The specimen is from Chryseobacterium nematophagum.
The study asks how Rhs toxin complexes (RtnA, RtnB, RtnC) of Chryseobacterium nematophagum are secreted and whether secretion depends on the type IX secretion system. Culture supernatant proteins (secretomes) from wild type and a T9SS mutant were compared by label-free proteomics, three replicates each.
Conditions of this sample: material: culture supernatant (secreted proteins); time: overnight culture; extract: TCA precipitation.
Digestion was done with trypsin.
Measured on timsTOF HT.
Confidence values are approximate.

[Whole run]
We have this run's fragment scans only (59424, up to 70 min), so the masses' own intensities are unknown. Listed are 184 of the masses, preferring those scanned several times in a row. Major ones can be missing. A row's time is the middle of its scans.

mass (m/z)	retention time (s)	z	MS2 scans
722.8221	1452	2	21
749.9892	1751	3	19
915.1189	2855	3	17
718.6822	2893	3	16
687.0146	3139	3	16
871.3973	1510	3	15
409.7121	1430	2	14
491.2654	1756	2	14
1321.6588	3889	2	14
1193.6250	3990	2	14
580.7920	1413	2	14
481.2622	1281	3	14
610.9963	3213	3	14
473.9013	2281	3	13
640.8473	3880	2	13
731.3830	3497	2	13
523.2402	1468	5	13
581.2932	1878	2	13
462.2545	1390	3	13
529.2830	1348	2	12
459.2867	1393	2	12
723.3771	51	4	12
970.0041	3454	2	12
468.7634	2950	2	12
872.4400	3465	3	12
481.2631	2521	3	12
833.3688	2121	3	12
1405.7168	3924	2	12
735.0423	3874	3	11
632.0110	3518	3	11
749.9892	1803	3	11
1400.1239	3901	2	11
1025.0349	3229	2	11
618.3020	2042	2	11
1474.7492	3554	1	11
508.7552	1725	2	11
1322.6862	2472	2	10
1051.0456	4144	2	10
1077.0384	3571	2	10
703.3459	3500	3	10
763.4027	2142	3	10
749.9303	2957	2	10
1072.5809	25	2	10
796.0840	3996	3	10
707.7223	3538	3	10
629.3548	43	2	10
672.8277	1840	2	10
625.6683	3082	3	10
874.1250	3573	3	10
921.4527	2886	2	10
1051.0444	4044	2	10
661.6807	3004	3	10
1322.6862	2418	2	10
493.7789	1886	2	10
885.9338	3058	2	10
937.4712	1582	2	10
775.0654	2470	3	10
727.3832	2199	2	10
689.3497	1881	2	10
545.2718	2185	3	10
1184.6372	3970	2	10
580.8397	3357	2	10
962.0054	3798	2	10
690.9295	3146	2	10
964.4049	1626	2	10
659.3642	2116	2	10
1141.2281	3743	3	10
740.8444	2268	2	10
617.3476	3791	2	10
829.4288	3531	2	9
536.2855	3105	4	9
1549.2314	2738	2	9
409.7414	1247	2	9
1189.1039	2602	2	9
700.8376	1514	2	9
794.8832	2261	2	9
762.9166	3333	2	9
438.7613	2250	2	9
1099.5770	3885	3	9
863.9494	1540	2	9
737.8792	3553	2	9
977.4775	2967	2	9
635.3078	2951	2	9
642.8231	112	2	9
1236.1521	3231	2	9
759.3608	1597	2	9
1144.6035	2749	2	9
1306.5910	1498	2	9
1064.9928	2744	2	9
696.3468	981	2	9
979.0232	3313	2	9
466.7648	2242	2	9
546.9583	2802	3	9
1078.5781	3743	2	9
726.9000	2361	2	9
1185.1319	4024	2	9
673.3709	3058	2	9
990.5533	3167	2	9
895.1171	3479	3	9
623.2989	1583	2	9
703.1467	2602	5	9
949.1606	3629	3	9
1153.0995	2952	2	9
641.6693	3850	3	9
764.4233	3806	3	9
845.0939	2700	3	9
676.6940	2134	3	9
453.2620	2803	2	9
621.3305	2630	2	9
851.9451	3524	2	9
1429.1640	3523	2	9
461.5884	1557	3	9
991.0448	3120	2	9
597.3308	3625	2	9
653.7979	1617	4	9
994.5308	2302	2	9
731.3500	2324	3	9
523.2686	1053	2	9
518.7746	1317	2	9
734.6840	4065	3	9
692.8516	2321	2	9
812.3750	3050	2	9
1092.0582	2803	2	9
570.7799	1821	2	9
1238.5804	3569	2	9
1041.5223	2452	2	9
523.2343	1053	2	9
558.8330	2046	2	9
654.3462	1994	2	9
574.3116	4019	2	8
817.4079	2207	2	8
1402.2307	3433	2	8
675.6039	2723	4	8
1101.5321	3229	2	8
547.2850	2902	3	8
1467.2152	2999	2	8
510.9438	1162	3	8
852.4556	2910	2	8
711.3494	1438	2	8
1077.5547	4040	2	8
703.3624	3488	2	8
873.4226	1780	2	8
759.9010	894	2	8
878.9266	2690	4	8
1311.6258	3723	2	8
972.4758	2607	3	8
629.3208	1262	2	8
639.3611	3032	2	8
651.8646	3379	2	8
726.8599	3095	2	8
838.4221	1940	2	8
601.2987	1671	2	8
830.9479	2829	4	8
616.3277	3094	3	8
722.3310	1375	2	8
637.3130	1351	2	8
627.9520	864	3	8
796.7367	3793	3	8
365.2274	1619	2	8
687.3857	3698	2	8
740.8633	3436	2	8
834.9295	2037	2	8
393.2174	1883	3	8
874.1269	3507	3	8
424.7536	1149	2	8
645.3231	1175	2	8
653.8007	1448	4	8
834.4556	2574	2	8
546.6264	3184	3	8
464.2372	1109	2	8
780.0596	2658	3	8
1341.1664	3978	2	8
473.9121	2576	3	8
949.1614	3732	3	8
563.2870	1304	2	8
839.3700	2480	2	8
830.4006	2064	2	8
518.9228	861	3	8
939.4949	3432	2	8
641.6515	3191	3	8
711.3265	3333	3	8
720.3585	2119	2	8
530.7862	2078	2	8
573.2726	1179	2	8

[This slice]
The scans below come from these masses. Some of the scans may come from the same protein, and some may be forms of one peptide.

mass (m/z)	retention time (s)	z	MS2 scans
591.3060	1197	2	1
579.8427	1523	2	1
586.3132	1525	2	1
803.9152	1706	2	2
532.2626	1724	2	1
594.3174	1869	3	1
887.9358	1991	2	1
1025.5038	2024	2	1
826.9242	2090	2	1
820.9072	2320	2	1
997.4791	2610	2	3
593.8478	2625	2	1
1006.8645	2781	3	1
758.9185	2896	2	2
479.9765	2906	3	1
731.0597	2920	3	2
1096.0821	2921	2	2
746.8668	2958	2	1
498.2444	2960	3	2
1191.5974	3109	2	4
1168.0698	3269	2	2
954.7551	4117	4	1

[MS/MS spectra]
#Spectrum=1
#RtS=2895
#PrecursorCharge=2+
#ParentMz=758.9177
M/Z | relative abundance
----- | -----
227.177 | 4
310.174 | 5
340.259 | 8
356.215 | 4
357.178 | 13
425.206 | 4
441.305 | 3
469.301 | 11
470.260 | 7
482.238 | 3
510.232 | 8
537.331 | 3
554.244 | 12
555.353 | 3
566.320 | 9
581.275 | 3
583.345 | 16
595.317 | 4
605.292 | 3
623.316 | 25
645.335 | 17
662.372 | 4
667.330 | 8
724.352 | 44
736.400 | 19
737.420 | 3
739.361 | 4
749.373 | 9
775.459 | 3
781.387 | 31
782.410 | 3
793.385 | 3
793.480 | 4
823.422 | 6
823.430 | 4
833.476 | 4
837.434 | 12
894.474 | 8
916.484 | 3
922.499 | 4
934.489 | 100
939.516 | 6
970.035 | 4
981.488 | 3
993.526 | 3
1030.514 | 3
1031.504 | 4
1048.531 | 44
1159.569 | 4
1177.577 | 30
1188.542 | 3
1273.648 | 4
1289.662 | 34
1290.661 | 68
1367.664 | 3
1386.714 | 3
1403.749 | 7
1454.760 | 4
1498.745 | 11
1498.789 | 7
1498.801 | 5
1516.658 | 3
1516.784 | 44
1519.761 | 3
What each peak is: 934.489 (y8+); 1290.661 (y11+); 1048.531 (y9+); 724.352 (y6+); 1177.577 (y10+); 583.345 (b5+); 357.178 (int LEN); 554.244 (y4+); 837.434 (y7+); 469.301 (b4+); 566.320 (b5-NH3+); 667.330 (y5+); 340.259 (b3+); 470.260 (int ILEN); 1403.749 (y12+); 310.174 (y2+); 425.206 (y3+); 793.480 (b7+); 227.177 (b2+); 1273.648 (y11-NH3+); 833.476 (b8-NH3+); 1159.569 (y10-H2O+); 1031.504 (y9-NH3+); 1030.514 (y9-H2O+); 1386.714 (y12-NH3+); 916.484 (y8-H2O+); 555.353 (a5+); 775.459 (b7-H2O+); 441.305 (a4+)
Matches: {"LILENPIGLEDYK": "very high"}
Protein: Alpha/beta hydrolase (D1632_13305, A0A3M7L761)

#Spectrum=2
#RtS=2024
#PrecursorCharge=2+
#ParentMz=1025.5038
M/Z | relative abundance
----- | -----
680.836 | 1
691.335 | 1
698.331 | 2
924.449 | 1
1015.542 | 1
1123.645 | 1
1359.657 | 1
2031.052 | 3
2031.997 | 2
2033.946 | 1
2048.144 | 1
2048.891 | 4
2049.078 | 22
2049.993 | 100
What each peak is: 2049.993 (parent+); 1359.657 (y11+); 691.335 (b6+)
Matches: {"VTEVFDPEKQNSLEMQR": "low"}
Protein: Activator of HSP90 ATPase (D1632_12810, A0A3M7LAP4), if the peptide is right

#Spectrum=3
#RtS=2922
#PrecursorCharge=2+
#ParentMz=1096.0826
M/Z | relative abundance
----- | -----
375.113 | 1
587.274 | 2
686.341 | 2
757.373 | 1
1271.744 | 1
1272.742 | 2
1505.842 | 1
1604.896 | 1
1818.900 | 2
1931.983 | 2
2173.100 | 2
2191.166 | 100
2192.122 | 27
What each peak is: 2191.166 (parent+); 1931.983 (b18+); 1818.900 (b17+); 686.341 (b7+); 1272.742 (y11+ isotope); 587.274 (b6+); 375.113 (b4+); 1604.896 (y14+); 1271.744 (y11+); 757.373 (b8+); 1505.842 (y13+)
Matches: {"SDDGVLVAYPNPAKDYLIIK": "high"}
Protein: T9SS C-terminal target domain-containing protein (D1632_06785, A0A3M7LBB1)

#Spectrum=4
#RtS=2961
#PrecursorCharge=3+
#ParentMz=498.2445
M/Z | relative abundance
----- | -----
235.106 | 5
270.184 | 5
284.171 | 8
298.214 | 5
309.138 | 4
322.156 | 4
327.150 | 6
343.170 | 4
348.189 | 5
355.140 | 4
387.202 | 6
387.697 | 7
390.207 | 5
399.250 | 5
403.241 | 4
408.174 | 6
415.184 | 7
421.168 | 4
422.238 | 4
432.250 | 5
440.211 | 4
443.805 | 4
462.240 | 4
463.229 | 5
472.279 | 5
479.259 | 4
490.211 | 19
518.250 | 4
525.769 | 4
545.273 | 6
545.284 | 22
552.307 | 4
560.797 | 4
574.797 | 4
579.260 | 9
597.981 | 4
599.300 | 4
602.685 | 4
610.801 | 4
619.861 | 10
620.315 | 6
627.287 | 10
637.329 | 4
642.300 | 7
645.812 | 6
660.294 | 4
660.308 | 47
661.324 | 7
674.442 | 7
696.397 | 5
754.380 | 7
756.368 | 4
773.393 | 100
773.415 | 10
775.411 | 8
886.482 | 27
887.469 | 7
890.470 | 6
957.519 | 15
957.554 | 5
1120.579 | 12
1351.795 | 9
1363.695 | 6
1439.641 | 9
What each peak is: 773.393 (y6+); 660.308 (y5+); 886.482 (y7+); 545.284 (y4+); 957.519 (y8+); 1120.579 (y9+); 284.171 (y2+); 642.300 (y5-H2O+); 387.202 (y6++); 1363.695 (y11+); 235.106 (int YA); 298.214 (int AIL); 756.368 (y6-NH3+); 479.259 (y8++); 560.797 (y9++); 355.140 (b3-H2O+)
Matches: {"EGWYAILDNFHK": "very high"}
Protein: Activator of HSP90 ATPase (D1632_12810, A0A3M7LAP4)

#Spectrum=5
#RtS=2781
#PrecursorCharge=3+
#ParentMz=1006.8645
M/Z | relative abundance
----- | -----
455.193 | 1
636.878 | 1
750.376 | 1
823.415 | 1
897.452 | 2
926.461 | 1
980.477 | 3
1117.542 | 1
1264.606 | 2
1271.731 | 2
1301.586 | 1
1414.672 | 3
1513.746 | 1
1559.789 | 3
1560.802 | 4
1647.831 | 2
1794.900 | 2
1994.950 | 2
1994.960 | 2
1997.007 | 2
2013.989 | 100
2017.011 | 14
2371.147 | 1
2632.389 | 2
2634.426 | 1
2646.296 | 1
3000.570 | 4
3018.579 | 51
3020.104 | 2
Compared with scan 3, this peptide measures about 827.42 Da heavier. Shared peaks include that scan's y11+. Shifted by that mass: scan 3's b6+ to 1414.672 (b14+ here), b7+ to 1513.746 (b15+ here), b17+ to 2646.296 (b25+ here).
What each peak is: 3018.579 (parent+); 1414.672 (b14+); 2632.389 (y24+); 1271.731 (y11+); 1301.586 (b13+); 1513.746 (b15+); 2646.296 (b25+)
Matches: {"ELGSPSQ(deam)KSDDGVLVAYPNPAKDYLIIK": "low"}
Protein: T9SS C-terminal target domain-containing protein (D1632_06785, A0A3M7LBB1), if the peptide is right

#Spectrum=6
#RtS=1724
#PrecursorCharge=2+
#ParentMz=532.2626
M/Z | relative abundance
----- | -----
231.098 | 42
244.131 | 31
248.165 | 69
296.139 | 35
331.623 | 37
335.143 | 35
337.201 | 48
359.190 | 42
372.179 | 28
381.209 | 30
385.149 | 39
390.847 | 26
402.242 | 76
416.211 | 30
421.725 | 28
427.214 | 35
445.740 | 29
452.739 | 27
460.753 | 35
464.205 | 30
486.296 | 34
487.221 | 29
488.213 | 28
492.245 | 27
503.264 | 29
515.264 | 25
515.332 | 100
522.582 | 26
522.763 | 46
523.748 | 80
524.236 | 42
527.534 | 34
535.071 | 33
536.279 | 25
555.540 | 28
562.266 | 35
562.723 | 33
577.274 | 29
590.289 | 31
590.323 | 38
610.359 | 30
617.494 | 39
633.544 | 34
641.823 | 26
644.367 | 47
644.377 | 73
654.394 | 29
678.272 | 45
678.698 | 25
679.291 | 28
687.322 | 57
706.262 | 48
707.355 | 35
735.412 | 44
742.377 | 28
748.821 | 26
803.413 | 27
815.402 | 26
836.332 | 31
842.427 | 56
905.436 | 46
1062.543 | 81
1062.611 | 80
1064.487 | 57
What each peak is: nothing assigned
Matches: not identified

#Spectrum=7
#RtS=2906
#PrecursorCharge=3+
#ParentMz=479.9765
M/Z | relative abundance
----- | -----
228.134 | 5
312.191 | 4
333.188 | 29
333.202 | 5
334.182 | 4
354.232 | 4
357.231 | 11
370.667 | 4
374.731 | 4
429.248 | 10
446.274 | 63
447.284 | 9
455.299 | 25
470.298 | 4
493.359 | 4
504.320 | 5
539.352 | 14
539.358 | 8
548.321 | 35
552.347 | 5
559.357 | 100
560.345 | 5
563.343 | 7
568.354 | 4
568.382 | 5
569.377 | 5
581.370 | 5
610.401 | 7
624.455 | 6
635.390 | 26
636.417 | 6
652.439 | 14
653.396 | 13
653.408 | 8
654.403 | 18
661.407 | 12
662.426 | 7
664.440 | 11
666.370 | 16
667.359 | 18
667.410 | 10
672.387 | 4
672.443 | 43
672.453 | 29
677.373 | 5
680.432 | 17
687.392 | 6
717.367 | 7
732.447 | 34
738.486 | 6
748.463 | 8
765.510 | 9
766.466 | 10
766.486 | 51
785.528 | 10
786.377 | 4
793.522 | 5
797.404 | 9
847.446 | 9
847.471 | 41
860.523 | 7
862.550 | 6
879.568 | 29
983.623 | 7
What each peak is: 559.357 (y5+); 446.274 (y4+); 766.486 (b7+); 672.443 (y6+); 333.188 (y3+); 879.568 (b8+); 635.390 (b6-H2O+); 455.299 (b4+); 653.396 (b6+); 785.528 (y7+); 429.248 (y4-NH3+); 748.463 (b7-H2O+); 983.623 (y9+); 862.550 (b8-NH3+); 738.486 (a7+); 228.134 (b2+); 552.347 (b5+); 312.191 (int PTL)
Matches: {"NIKVPTLLIIGTR": "very high"}
Protein: Alpha/beta hydrolase (D1632_13305, A0A3M7L761)

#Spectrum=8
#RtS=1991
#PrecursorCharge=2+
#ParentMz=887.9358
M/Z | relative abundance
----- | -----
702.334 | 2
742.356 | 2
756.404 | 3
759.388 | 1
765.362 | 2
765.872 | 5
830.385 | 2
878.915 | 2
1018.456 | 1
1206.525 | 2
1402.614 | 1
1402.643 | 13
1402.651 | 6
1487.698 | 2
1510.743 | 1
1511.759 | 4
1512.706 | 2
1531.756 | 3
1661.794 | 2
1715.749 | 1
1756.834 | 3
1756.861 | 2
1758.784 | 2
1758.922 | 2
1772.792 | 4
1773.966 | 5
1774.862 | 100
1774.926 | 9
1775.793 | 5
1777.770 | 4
What each peak is: 1774.862 (parent+); 1402.643 (y13+); 765.872 (y14++); 1206.525 (y11+); 878.915 (parent-H2O++); 1661.794 (y15+); 830.385 (y7+); 1512.706 (y14-H2O+); 1018.456 (y9+)
Matches: {"IMKPVGMTSSFGSYNR": "high"}
Protein: Serine hydrolase (D1632_05160, A0A3M7LEA2)

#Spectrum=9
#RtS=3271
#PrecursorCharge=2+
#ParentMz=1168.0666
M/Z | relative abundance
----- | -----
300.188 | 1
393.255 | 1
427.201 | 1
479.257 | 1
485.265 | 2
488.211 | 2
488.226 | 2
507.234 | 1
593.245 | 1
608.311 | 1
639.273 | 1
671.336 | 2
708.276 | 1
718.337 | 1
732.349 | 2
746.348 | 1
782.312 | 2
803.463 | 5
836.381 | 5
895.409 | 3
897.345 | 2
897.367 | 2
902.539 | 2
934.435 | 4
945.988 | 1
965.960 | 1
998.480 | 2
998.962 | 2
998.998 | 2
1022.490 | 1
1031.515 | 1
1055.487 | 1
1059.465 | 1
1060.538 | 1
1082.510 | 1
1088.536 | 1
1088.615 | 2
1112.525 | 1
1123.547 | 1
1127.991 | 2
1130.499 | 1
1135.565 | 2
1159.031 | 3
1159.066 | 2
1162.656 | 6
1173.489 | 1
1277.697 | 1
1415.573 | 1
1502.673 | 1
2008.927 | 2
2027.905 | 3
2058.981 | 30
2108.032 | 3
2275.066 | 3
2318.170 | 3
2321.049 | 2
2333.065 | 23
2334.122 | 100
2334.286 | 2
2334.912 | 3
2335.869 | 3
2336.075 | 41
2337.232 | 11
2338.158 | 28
What each peak is: 2058.981 (y17+); 1162.656 (y10+); 803.463 (y7+); 895.409 (b7+); 1159.066 (parent-H2O++); 902.539 (y8+); 1277.697 (y11+); 1173.489 (b9+); 746.348 (b6-H2O+); 1415.573 (b11-H2O+)
Matches: {"YIPDFQMYDPYVSQNITIK": "high"}
Protein: Serine hydrolase (D1632_05160, A0A3M7LEA2)

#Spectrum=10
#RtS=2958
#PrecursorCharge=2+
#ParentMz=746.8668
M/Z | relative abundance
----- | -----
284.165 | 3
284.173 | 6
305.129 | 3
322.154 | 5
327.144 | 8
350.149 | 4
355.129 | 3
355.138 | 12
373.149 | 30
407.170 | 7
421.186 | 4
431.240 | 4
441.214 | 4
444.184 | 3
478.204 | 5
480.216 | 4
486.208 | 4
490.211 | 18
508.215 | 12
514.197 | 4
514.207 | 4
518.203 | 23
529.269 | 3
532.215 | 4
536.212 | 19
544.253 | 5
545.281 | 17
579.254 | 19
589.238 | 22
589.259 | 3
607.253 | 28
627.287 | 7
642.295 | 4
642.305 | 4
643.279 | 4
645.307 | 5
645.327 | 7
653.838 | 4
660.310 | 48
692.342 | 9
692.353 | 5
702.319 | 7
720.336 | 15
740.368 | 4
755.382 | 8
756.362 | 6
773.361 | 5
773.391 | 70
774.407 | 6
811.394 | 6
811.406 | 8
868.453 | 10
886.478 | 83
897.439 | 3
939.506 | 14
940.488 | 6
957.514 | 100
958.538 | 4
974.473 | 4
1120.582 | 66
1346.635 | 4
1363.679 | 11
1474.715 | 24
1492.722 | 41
The same neutral mass as scan 4, at another charge and at about the same time. The peaks in common include scan 4's y2+, y4+, y5+, y6+, y7+, y8+, y9+ and y11+.
What each peak is: 957.514 (y8+); 886.478 (y7+); 773.391 (y6+); 1120.582 (y9+); 660.310 (y5+); 1492.722 (parent+); 373.149 (b3+); 607.253 (b5+); 518.203 (b4-H2O+); 589.238 (b5-H2O+); 536.212 (b4+); 579.254 (a5+); 545.281 (y4+); 720.336 (b6+); 939.506 (y8-H2O+); 355.138 (b3-H2O+); 508.215 (a4+); 1363.679 (y11+); 868.453 (y7-H2O+); 692.342 (a6+); 755.382 (y6-H2O+); 702.319 (b6-H2O+); 645.327 (y10-NH3++); 407.170 (int GWY); 940.488 (y8-NH3+); 284.173 (y2+); 756.362 (y6-NH3+); 322.154 (int WY-CO); 643.279 (y5-NH3+); 642.295 (y5-H2O+); 1346.635 (b11+); 431.240 (y3+); 350.149 (int WY); 653.838 (y10++); 514.207 (int DNFH); 421.186 (int WYA)
Matches: {"EGWYAILDNFHK": "very high"}
Protein: Activator of HSP90 ATPase (D1632_12810, A0A3M7LAP4)

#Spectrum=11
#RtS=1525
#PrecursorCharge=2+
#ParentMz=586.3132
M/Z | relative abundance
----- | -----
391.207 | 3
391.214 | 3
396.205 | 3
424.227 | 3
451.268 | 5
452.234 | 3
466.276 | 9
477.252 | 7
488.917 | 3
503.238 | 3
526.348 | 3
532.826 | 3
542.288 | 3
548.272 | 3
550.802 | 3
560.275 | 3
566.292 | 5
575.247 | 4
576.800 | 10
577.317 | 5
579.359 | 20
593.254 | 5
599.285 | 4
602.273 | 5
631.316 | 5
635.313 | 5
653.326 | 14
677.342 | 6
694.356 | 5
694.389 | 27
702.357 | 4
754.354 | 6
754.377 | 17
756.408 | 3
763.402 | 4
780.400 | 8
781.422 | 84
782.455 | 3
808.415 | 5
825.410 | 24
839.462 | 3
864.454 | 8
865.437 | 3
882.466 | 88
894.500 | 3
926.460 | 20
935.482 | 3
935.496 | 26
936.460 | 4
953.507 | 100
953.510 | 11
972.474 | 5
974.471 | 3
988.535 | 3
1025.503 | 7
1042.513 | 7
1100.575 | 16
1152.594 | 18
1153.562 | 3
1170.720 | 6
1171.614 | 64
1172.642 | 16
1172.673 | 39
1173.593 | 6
What each peak is: 953.507 (y8+); 882.466 (y7+); 781.422 (y6+); 1171.614 (parent+); 694.389 (y5+); 935.496 (y8-H2O+); 579.359 (y4+); 1100.575 (y9+); 466.276 (y3+); 864.454 (y7-H2O+); 477.252 (y8++); 1025.503 (b9+); 593.254 (b6+); 763.402 (y6-H2O+); 575.247 (b6-H2O+); 865.437 (y7-NH3+); 391.214 (y6++)
Matches: {"AFATSDIYRK": "very high"}
Protein: Serine hydrolase (D1632_05160, A0A3M7LEA2)

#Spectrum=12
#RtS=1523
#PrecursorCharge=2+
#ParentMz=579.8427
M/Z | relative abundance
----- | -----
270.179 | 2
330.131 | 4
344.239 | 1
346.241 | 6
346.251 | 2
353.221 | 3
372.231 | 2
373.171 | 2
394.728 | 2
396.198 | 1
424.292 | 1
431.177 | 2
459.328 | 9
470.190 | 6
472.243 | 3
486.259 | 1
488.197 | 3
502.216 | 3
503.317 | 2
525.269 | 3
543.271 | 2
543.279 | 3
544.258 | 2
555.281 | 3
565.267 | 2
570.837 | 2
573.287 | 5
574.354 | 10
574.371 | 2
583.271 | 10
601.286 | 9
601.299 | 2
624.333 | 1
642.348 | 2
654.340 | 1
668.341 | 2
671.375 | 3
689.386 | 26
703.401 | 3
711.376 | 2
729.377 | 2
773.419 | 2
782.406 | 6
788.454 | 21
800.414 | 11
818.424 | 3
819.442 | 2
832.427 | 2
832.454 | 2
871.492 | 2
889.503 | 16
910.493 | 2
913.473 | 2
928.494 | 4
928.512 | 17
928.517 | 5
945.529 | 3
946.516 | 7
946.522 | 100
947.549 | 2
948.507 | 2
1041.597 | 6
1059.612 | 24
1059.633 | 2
What each peak is: 946.522 (y9+); 689.386 (y6+); 1059.612 (y10+); 788.454 (y7+); 928.512 (y9-H2O+); 889.503 (y8+); 574.354 (y5+); 459.328 (y4+); 346.241 (y3+); 1041.597 (y10-H2O+); 330.131 (int VDD); 472.243 (int DDIK); 671.375 (y6-H2O+); 353.221 (b4-H2O+); 431.177 (int TVDD); 394.728 (y7++); 871.492 (y8-H2O+); 373.171 (int GTVD); 570.837 (parent-H2O++); 270.179 (b3+)
Matches: {"VLGTVDDIKAK": "very high"}
Protein: N5-carboxyaminoimidazole ribonucleotide mutase (purE, A0A3M7TFZ9)

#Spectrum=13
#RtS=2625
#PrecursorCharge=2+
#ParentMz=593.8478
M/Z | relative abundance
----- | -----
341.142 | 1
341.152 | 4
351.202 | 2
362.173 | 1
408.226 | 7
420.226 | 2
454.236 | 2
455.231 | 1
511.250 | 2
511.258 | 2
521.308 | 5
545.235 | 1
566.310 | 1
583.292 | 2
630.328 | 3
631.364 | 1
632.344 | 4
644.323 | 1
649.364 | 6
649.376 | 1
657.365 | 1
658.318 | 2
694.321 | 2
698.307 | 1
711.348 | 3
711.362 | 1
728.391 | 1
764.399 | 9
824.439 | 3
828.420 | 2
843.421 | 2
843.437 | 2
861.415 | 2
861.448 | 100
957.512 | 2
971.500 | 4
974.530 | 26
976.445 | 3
What each peak is: 861.448 (y8+); 974.530 (y9+); 764.399 (y7+); 408.226 (y4+); 649.364 (y6+); 521.308 (y5+); 632.344 (y6-NH3+); 658.318 (int PDQIGF); 843.437 (y8-H2O+); 957.512 (y9-NH3+); 351.202 (y3+); 511.250 (int PDQIG)
Matches: {"VIIPDQIGFGK": "very high"}
Protein: Alpha/beta hydrolase (D1632_13305, A0A3M7L761)

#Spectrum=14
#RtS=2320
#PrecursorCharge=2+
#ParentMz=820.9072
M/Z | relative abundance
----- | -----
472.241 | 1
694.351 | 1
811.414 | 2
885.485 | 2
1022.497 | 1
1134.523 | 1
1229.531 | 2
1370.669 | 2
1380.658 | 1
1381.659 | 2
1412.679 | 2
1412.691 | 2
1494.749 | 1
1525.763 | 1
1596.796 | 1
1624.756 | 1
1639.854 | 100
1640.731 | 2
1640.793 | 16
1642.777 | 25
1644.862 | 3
What each peak is: 1640.793 (parent+); 1412.679 (y14+); 694.351 (y7+); 1525.763 (y15+); 1022.497 (y11+); 472.241 (b4+)
Matches: {"DLKDFGDGVGFGTNAK": "high"}
Protein: ATP-dependent Clp protease ATP-binding subunit (D1631_03040, A0A3M7LEQ3)

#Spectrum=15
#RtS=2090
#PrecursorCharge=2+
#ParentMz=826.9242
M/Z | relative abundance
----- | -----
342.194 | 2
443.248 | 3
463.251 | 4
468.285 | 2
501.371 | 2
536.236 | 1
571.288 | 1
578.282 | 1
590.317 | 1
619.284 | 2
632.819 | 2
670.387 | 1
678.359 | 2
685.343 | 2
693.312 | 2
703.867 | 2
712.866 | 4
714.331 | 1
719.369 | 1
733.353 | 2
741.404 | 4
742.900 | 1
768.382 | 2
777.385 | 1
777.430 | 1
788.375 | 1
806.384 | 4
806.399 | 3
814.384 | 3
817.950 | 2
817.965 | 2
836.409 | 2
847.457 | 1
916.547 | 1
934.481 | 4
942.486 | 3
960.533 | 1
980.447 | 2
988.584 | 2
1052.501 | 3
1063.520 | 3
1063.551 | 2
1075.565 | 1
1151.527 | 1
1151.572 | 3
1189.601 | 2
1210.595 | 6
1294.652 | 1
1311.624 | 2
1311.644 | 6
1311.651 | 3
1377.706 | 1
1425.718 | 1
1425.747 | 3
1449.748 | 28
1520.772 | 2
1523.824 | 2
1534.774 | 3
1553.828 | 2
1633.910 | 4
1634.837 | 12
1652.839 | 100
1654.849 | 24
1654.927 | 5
What each peak is: 1652.839 (parent+); 1311.644 (y11+); 1210.595 (y10+); 463.251 (y4+); 712.866 (y12++); 806.384 (y7+); 934.481 (y8+); 1063.520 (y9+); 443.248 (b4+); 693.312 (y6+); 768.382 (y13-H2O++); 703.867 (y12-H2O++); 590.317 (b5+); 788.375 (y7-H2O+); 777.385 (y13++); 1075.565 (b9+); 847.457 (b7+); 960.533 (b8+); 719.369 (b6+); 578.282 (y5+)
Matches: {"VEITFEKLDDNTTK": "very high"}
Protein: Activator of HSP90 ATPase (D1632_12810, A0A3M7LAP4)

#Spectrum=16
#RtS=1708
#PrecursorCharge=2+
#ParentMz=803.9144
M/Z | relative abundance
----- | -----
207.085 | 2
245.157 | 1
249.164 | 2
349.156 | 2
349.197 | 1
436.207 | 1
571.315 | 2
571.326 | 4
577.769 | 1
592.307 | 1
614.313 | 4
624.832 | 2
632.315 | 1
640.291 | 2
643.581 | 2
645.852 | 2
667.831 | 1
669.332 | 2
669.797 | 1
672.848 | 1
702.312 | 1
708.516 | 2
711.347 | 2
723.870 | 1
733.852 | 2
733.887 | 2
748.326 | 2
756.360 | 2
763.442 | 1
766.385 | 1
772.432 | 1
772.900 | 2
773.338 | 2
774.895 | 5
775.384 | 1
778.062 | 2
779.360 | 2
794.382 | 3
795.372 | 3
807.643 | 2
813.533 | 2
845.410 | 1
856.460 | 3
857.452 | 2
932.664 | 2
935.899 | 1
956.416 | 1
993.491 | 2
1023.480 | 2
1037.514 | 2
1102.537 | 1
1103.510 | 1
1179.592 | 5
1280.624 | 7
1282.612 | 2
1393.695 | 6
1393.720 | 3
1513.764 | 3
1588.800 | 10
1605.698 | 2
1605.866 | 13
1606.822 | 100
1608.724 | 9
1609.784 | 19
What each peak is: nothing assigned
Matches: none found

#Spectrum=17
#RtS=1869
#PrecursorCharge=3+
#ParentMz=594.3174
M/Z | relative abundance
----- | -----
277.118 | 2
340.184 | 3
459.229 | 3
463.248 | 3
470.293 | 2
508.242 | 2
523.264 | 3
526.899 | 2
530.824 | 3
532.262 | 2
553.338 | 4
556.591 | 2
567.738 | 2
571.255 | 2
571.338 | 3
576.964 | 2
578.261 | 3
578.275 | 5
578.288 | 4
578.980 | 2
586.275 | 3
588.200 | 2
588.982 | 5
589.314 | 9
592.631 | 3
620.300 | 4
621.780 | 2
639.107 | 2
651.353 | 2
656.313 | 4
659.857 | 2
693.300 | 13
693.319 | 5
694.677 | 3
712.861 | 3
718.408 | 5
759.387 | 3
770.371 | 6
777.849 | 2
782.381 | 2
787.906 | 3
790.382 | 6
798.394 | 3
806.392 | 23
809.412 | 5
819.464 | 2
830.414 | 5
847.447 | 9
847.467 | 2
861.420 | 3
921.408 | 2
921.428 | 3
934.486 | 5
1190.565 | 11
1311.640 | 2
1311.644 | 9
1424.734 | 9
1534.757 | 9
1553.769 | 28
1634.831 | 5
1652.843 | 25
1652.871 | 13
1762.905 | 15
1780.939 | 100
Compared with scan 15, the neutral mass is about 128.10 Da heavier. The peaks in common include that scan's y4+, y5+, y6+, y7+, y8+, y11+ and y12++. Shifted by that mass: that scan's b4+ to 571.338 (b5+ here), b5+ to 718.408 (b6+ here), b6+ to 847.447 (b7+ here).
What each peak is: 1553.769 (y13+); 1652.843 (y14+); 806.392 (y7+); 693.300 (y6+); 847.447 (b7+); 1424.734 (y12+); 1311.644 (y11+); 809.412 (b14-NH3++); 578.275 (y5+); 830.414 (b7-NH3+); 934.486 (y8+); 718.408 (b6+); 1634.831 (b14+); 656.313 (y11++); 553.338 (b5-H2O+); 712.861 (y12++); 340.184 (b3-NH3+); 523.264 (y9-H2O++); 459.229 (y8-NH3++); 463.248 (y4+); 571.338 (b5+); 659.857 (b11++); 532.262 (y9++); 277.118 (int FE); 470.293 (b4+)
Matches: {"KVEITFEKLDDNTTK": "very high"}
Protein: Activator of HSP90 ATPase (D1632_12810, A0A3M7LAP4)

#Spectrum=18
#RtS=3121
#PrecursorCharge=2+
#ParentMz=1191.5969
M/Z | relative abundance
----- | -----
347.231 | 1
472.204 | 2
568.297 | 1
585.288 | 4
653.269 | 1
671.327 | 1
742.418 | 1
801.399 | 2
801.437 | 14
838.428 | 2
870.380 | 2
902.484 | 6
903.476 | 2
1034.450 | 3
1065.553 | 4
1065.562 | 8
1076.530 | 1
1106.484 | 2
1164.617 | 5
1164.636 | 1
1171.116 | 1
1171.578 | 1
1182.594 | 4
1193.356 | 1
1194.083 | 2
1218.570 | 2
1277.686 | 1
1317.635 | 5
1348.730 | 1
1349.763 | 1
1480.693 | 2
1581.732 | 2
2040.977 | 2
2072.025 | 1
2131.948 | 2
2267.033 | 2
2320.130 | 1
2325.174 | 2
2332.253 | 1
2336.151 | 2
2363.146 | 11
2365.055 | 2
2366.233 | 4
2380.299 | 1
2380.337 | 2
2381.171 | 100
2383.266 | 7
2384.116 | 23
What each peak is: nothing assigned
Matches: none found
Some peaks fit a peptide that may have been co-isolated: IDINENGNYALVYTPVEEISK/2 at m/z 1191.10, with 347.231 (y3+); 585.288 (b5+); 801.437 (y7+); 902.484 (y8+); 1065.553 (y9+); 1164.617 (y10+); 1348.730 (y12+)

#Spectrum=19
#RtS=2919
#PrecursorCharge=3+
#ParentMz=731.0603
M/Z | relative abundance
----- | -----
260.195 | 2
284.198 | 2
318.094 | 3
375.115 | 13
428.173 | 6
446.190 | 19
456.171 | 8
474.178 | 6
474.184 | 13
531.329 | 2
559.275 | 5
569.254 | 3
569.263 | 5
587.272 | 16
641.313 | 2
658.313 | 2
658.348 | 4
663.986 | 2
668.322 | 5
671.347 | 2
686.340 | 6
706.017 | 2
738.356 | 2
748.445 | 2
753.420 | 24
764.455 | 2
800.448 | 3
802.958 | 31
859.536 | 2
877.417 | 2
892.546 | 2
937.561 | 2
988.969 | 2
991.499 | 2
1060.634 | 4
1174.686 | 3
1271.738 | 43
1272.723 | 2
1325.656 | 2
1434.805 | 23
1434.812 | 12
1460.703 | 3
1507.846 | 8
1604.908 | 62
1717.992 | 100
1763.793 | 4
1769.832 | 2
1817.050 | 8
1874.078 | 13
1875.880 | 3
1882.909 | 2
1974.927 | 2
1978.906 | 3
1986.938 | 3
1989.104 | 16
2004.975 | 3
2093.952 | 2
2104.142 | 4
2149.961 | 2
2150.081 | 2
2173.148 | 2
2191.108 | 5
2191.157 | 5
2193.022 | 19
Same neutral mass as scan 3, in a different charge state and at about the same time. The peaks in common include that scan's b4+, b6+, b7+, y11+ and y14+.
What each peak is: 1717.992 (y15+); 1604.908 (y14+); 1271.738 (y11+); 802.958 (y14++); 753.420 (y13++); 1434.805 (y12+); 446.190 (a5+); 1989.104 (y18+); 587.272 (b6+); 1874.078 (y17+); 474.184 (b5+); 375.115 (b4+); 456.171 (b5-H2O+); 1817.050 (y16+); 686.340 (b7+); 2191.157 (parent+); 559.275 (a6+); 668.322 (b7-H2O+); 1060.634 (y9+); 2104.142 (y19+); 1174.686 (y10+); 569.254 (b6-H2O+); 318.094 (b3+); 284.198 (int LVA); 260.195 (y2+); 764.455 (y6+); 892.546 (y7+)
Matches: {"SDDGVLVAYPNPAKDYLIIK": "very high"}
Protein: T9SS C-terminal target domain-containing protein (D1632_06785, A0A3M7LBB1)

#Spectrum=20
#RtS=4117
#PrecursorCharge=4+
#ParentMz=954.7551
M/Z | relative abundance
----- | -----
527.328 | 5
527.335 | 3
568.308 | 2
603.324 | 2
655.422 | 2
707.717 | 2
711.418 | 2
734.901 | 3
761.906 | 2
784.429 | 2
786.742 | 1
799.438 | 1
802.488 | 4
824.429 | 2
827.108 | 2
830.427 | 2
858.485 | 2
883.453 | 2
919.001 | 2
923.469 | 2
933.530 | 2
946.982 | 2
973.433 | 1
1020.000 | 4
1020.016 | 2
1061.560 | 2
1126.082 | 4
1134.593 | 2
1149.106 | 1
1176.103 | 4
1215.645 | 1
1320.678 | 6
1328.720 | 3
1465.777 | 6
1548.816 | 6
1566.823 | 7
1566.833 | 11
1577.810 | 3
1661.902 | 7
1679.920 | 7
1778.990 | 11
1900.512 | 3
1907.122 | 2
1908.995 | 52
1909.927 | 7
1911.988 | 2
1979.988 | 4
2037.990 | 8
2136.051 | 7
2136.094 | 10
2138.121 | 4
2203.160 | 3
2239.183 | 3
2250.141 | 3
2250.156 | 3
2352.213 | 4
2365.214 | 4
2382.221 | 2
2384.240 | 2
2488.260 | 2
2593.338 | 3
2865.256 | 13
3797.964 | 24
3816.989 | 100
What each peak is: 1778.990 (b15+); 2037.990 (y21+); 1679.920 (b14+); 1566.823 (b13+); 1661.902 (b14-H2O+); 1909.927 (y19+); 1465.777 (b12+); 1320.678 (y12+); 1548.816 (b13-H2O+); 527.328 (y5+); 2365.214 (b23-H2O+); 1176.103 (y24++); 2138.121 (b20+); 802.488 (y7+); 2250.156 (y23+); 1328.720 (b11+); 1577.810 (y15+); 2239.183 (b21+); 2593.338 (b25-H2O+); 711.418 (b6+); 2488.260 (y25+); 858.485 (b7+); 933.530 (y8+); 603.324 (y11++); 655.422 (y6+); 1134.593 (y10+); 883.453 (y17++); 1215.645 (b10+)
Matches: {"NRDVILFIDELHTIVGAGSSTGSLDASNMFKPALAR": "very high"}
Protein: ATP-dependent Clp protease ATP-binding subunit (D1631_03040, A0A3M7LEQ3)

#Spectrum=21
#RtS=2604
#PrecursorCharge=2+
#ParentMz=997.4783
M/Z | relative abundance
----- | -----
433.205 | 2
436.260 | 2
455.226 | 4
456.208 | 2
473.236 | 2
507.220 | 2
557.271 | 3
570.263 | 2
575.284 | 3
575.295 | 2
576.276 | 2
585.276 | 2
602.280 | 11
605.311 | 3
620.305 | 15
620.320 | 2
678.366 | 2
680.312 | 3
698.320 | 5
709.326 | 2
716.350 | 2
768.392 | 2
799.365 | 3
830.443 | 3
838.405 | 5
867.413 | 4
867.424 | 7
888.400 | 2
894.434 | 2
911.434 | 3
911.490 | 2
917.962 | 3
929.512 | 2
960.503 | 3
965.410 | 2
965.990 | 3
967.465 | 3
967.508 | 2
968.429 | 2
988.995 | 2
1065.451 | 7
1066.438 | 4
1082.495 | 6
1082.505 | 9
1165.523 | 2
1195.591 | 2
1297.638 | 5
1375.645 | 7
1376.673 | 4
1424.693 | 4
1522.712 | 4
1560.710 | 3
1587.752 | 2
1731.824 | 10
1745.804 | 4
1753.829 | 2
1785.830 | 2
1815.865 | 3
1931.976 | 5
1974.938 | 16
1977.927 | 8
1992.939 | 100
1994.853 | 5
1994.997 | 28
What each peak is: 1082.495 (y9+); 698.320 (b6+); 1424.693 (y12+); 1745.804 (y15+); 799.365 (b7+); 605.311 (y5+); 967.465 (y8+); 680.312 (b6-H2O+); 1587.752 (y13+); 894.434 (b8-H2O+); 1195.591 (y10+); 570.263 (b5+); 768.392 (y6+)
Matches: {"TFASYQTIDQAYESELK": "high"}
Protein: Alpha/beta hydrolase (D1632_13305, A0A3M7L761)
Further peaks fit a co-eluting peptide: SGLTNFPIVTGDM(ox)NVGDNK/2 at m/z 997.98, with 433.205 (y4+); 473.236 (b5+); 620.305 (b6+); 830.443 (b8+); 929.512 (b9+); 1165.523 (y11+)

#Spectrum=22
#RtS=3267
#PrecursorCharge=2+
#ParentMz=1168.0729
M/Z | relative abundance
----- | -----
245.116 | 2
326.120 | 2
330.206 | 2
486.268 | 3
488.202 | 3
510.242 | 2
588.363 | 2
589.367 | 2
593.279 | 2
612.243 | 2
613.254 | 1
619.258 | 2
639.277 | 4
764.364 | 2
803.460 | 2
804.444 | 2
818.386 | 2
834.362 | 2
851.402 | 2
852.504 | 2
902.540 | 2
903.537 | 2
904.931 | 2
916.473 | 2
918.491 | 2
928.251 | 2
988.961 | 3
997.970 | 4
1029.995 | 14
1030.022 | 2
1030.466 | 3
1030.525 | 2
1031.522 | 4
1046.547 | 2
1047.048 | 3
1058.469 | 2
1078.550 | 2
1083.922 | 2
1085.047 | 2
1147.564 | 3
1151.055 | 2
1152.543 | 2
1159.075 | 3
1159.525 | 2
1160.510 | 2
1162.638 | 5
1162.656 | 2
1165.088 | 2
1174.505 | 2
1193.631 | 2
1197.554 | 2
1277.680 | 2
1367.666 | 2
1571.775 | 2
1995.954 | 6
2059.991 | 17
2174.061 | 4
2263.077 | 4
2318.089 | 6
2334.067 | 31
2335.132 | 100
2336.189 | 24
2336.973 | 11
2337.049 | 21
The same precursor as scan 9 and at about the same time. Shared peaks include scan 9's y7+, y8+, y10+ and y11+.
What each peak is: 2335.132 (parent+); 1029.995 (y17++); 1162.638 (y10+); 1030.466 (a8+); 1159.075 (parent-H2O++); 803.460 (y7+); 1277.680 (y11+); 1571.775 (y13+); 764.364 (b6+); 903.537 (y8+ isotope); 588.363 (y5+); 1058.469 (b8+); 902.540 (y8+)
Matches: {"YIPDFQMYDPYVSQNITIK": "high"}
Protein: Serine hydrolase (D1632_05160, A0A3M7LEA2)

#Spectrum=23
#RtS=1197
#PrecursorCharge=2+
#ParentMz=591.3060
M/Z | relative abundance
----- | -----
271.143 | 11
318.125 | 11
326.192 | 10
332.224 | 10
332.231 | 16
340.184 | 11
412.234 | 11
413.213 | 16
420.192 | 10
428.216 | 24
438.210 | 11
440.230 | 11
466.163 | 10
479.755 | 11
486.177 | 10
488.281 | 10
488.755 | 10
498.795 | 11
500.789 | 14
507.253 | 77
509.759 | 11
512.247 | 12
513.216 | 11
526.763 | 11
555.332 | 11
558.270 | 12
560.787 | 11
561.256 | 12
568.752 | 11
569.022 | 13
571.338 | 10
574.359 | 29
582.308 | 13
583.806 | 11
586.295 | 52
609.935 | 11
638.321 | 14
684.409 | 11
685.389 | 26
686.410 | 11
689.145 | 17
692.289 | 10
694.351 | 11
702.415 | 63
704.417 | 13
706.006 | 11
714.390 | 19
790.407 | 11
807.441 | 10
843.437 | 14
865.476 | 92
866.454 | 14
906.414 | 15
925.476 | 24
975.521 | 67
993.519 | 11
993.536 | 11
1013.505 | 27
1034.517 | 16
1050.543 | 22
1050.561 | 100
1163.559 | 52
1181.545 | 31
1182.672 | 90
What each peak is: 1050.561 (y9+); 865.476 (y7+); 975.521 (y8-H2O+); 702.415 (y6+); 574.359 (y5+); 685.389 (y6-NH3+); 428.216 (int QELG); 332.231 (y3+); 993.536 (y8+); 684.409 (y6-H2O+); 488.755 (y8-NH3++)
Matches: {"MGQYQELGKK": "very high"}
Protein: Alpha/beta hydrolase (D1632_13305, A0A3M7L761)

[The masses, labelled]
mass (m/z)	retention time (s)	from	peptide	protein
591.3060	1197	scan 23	MGQYQELGKK	Alpha/beta hydrolase (A0A3M7L761)
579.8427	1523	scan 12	VLGTVDDIKAK	purE
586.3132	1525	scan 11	AFATSDIYRK	Serine hydrolase (A0A3M7LEA2)
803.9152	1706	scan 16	unknown	-
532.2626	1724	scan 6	unknown	-
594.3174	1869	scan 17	KVEITFEKLDDNTTK	Activator of HSP90 ATPase (A0A3M7LAP4)
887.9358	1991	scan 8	IMKPVGMTSSFGSYNR	Serine hydrolase (A0A3M7LEA2)
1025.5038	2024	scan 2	VTEVFDPEKQNSLEMQR (uncertain)	Activator of HSP90 ATPase (A0A3M7LAP4), if the peptide is right
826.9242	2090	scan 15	VEITFEKLDDNTTK	Activator of HSP90 ATPase (A0A3M7LAP4)
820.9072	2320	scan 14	DLKDFGDGVGFGTNAK	ATP-dependent Clp protease ATP-binding subunit (A0A3M7LEQ3)
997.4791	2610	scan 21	TFASYQTIDQAYESELK	Alpha/beta hydrolase (A0A3M7L761)
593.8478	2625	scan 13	VIIPDQIGFGK	Alpha/beta hydrolase (A0A3M7L761)
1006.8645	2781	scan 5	ELGSPSQ(deam)KSDDGVLVAYPNPAKDYLIIK (uncertain)	T9SS C-terminal target domain-containing protein (A0A3M7LBB1), if the peptide is right
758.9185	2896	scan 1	LILENPIGLEDYK	Alpha/beta hydrolase (A0A3M7L761)
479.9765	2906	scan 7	NIKVPTLLIIGTR	Alpha/beta hydrolase (A0A3M7L761)
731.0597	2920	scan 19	SDDGVLVAYPNPAKDYLIIK	T9SS C-terminal target domain-containing protein (A0A3M7LBB1)
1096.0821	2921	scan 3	SDDGVLVAYPNPAKDYLIIK	T9SS C-terminal target domain-containing protein (A0A3M7LBB1)
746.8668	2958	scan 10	EGWYAILDNFHK	Activator of HSP90 ATPase (A0A3M7LAP4)
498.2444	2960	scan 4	EGWYAILDNFHK	Activator of HSP90 ATPase (A0A3M7LAP4)
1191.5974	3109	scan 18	unknown	-
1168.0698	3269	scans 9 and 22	YIPDFQMYDPYVSQNITIK	Serine hydrolase (A0A3M7LEA2)
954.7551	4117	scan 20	NRDVILFIDELHTIVGAGSSTGSLDASNMFKPALAR	ATP-dependent Clp protease ATP-binding subunit (A0A3M7LEQ3)

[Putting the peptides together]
- Scans 1, 7, 13, 21 and 23: 5 peptides of Alpha/beta hydrolase (D1632_13305, A0A3M7L761). These scans cover residues 96-106, 162-191, 255-267 and 285-294 of its 331 residues.
- Scans 4, 10, 15 and 17: 3 peptides of Activator of HSP90 ATPase (D1632_12810, A0A3M7LAP4). These scans cover residues 89-103 and 121-132 of its 137 residues. Scan 2 may belong here too.
- Scans 8, 9, 11 and 22: 3 peptides of Serine hydrolase (D1632_05160, A0A3M7LEA2). These scans cover residues 107-125, 202-217 and 400-409 of its 514 residues.
- Scans 14 and 20: 2 peptides of ATP-dependent Clp protease ATP-binding subunit (D1631_03040, A0A3M7LEQ3). These scans cover residues 293-328 and 686-701 of its 844 residues.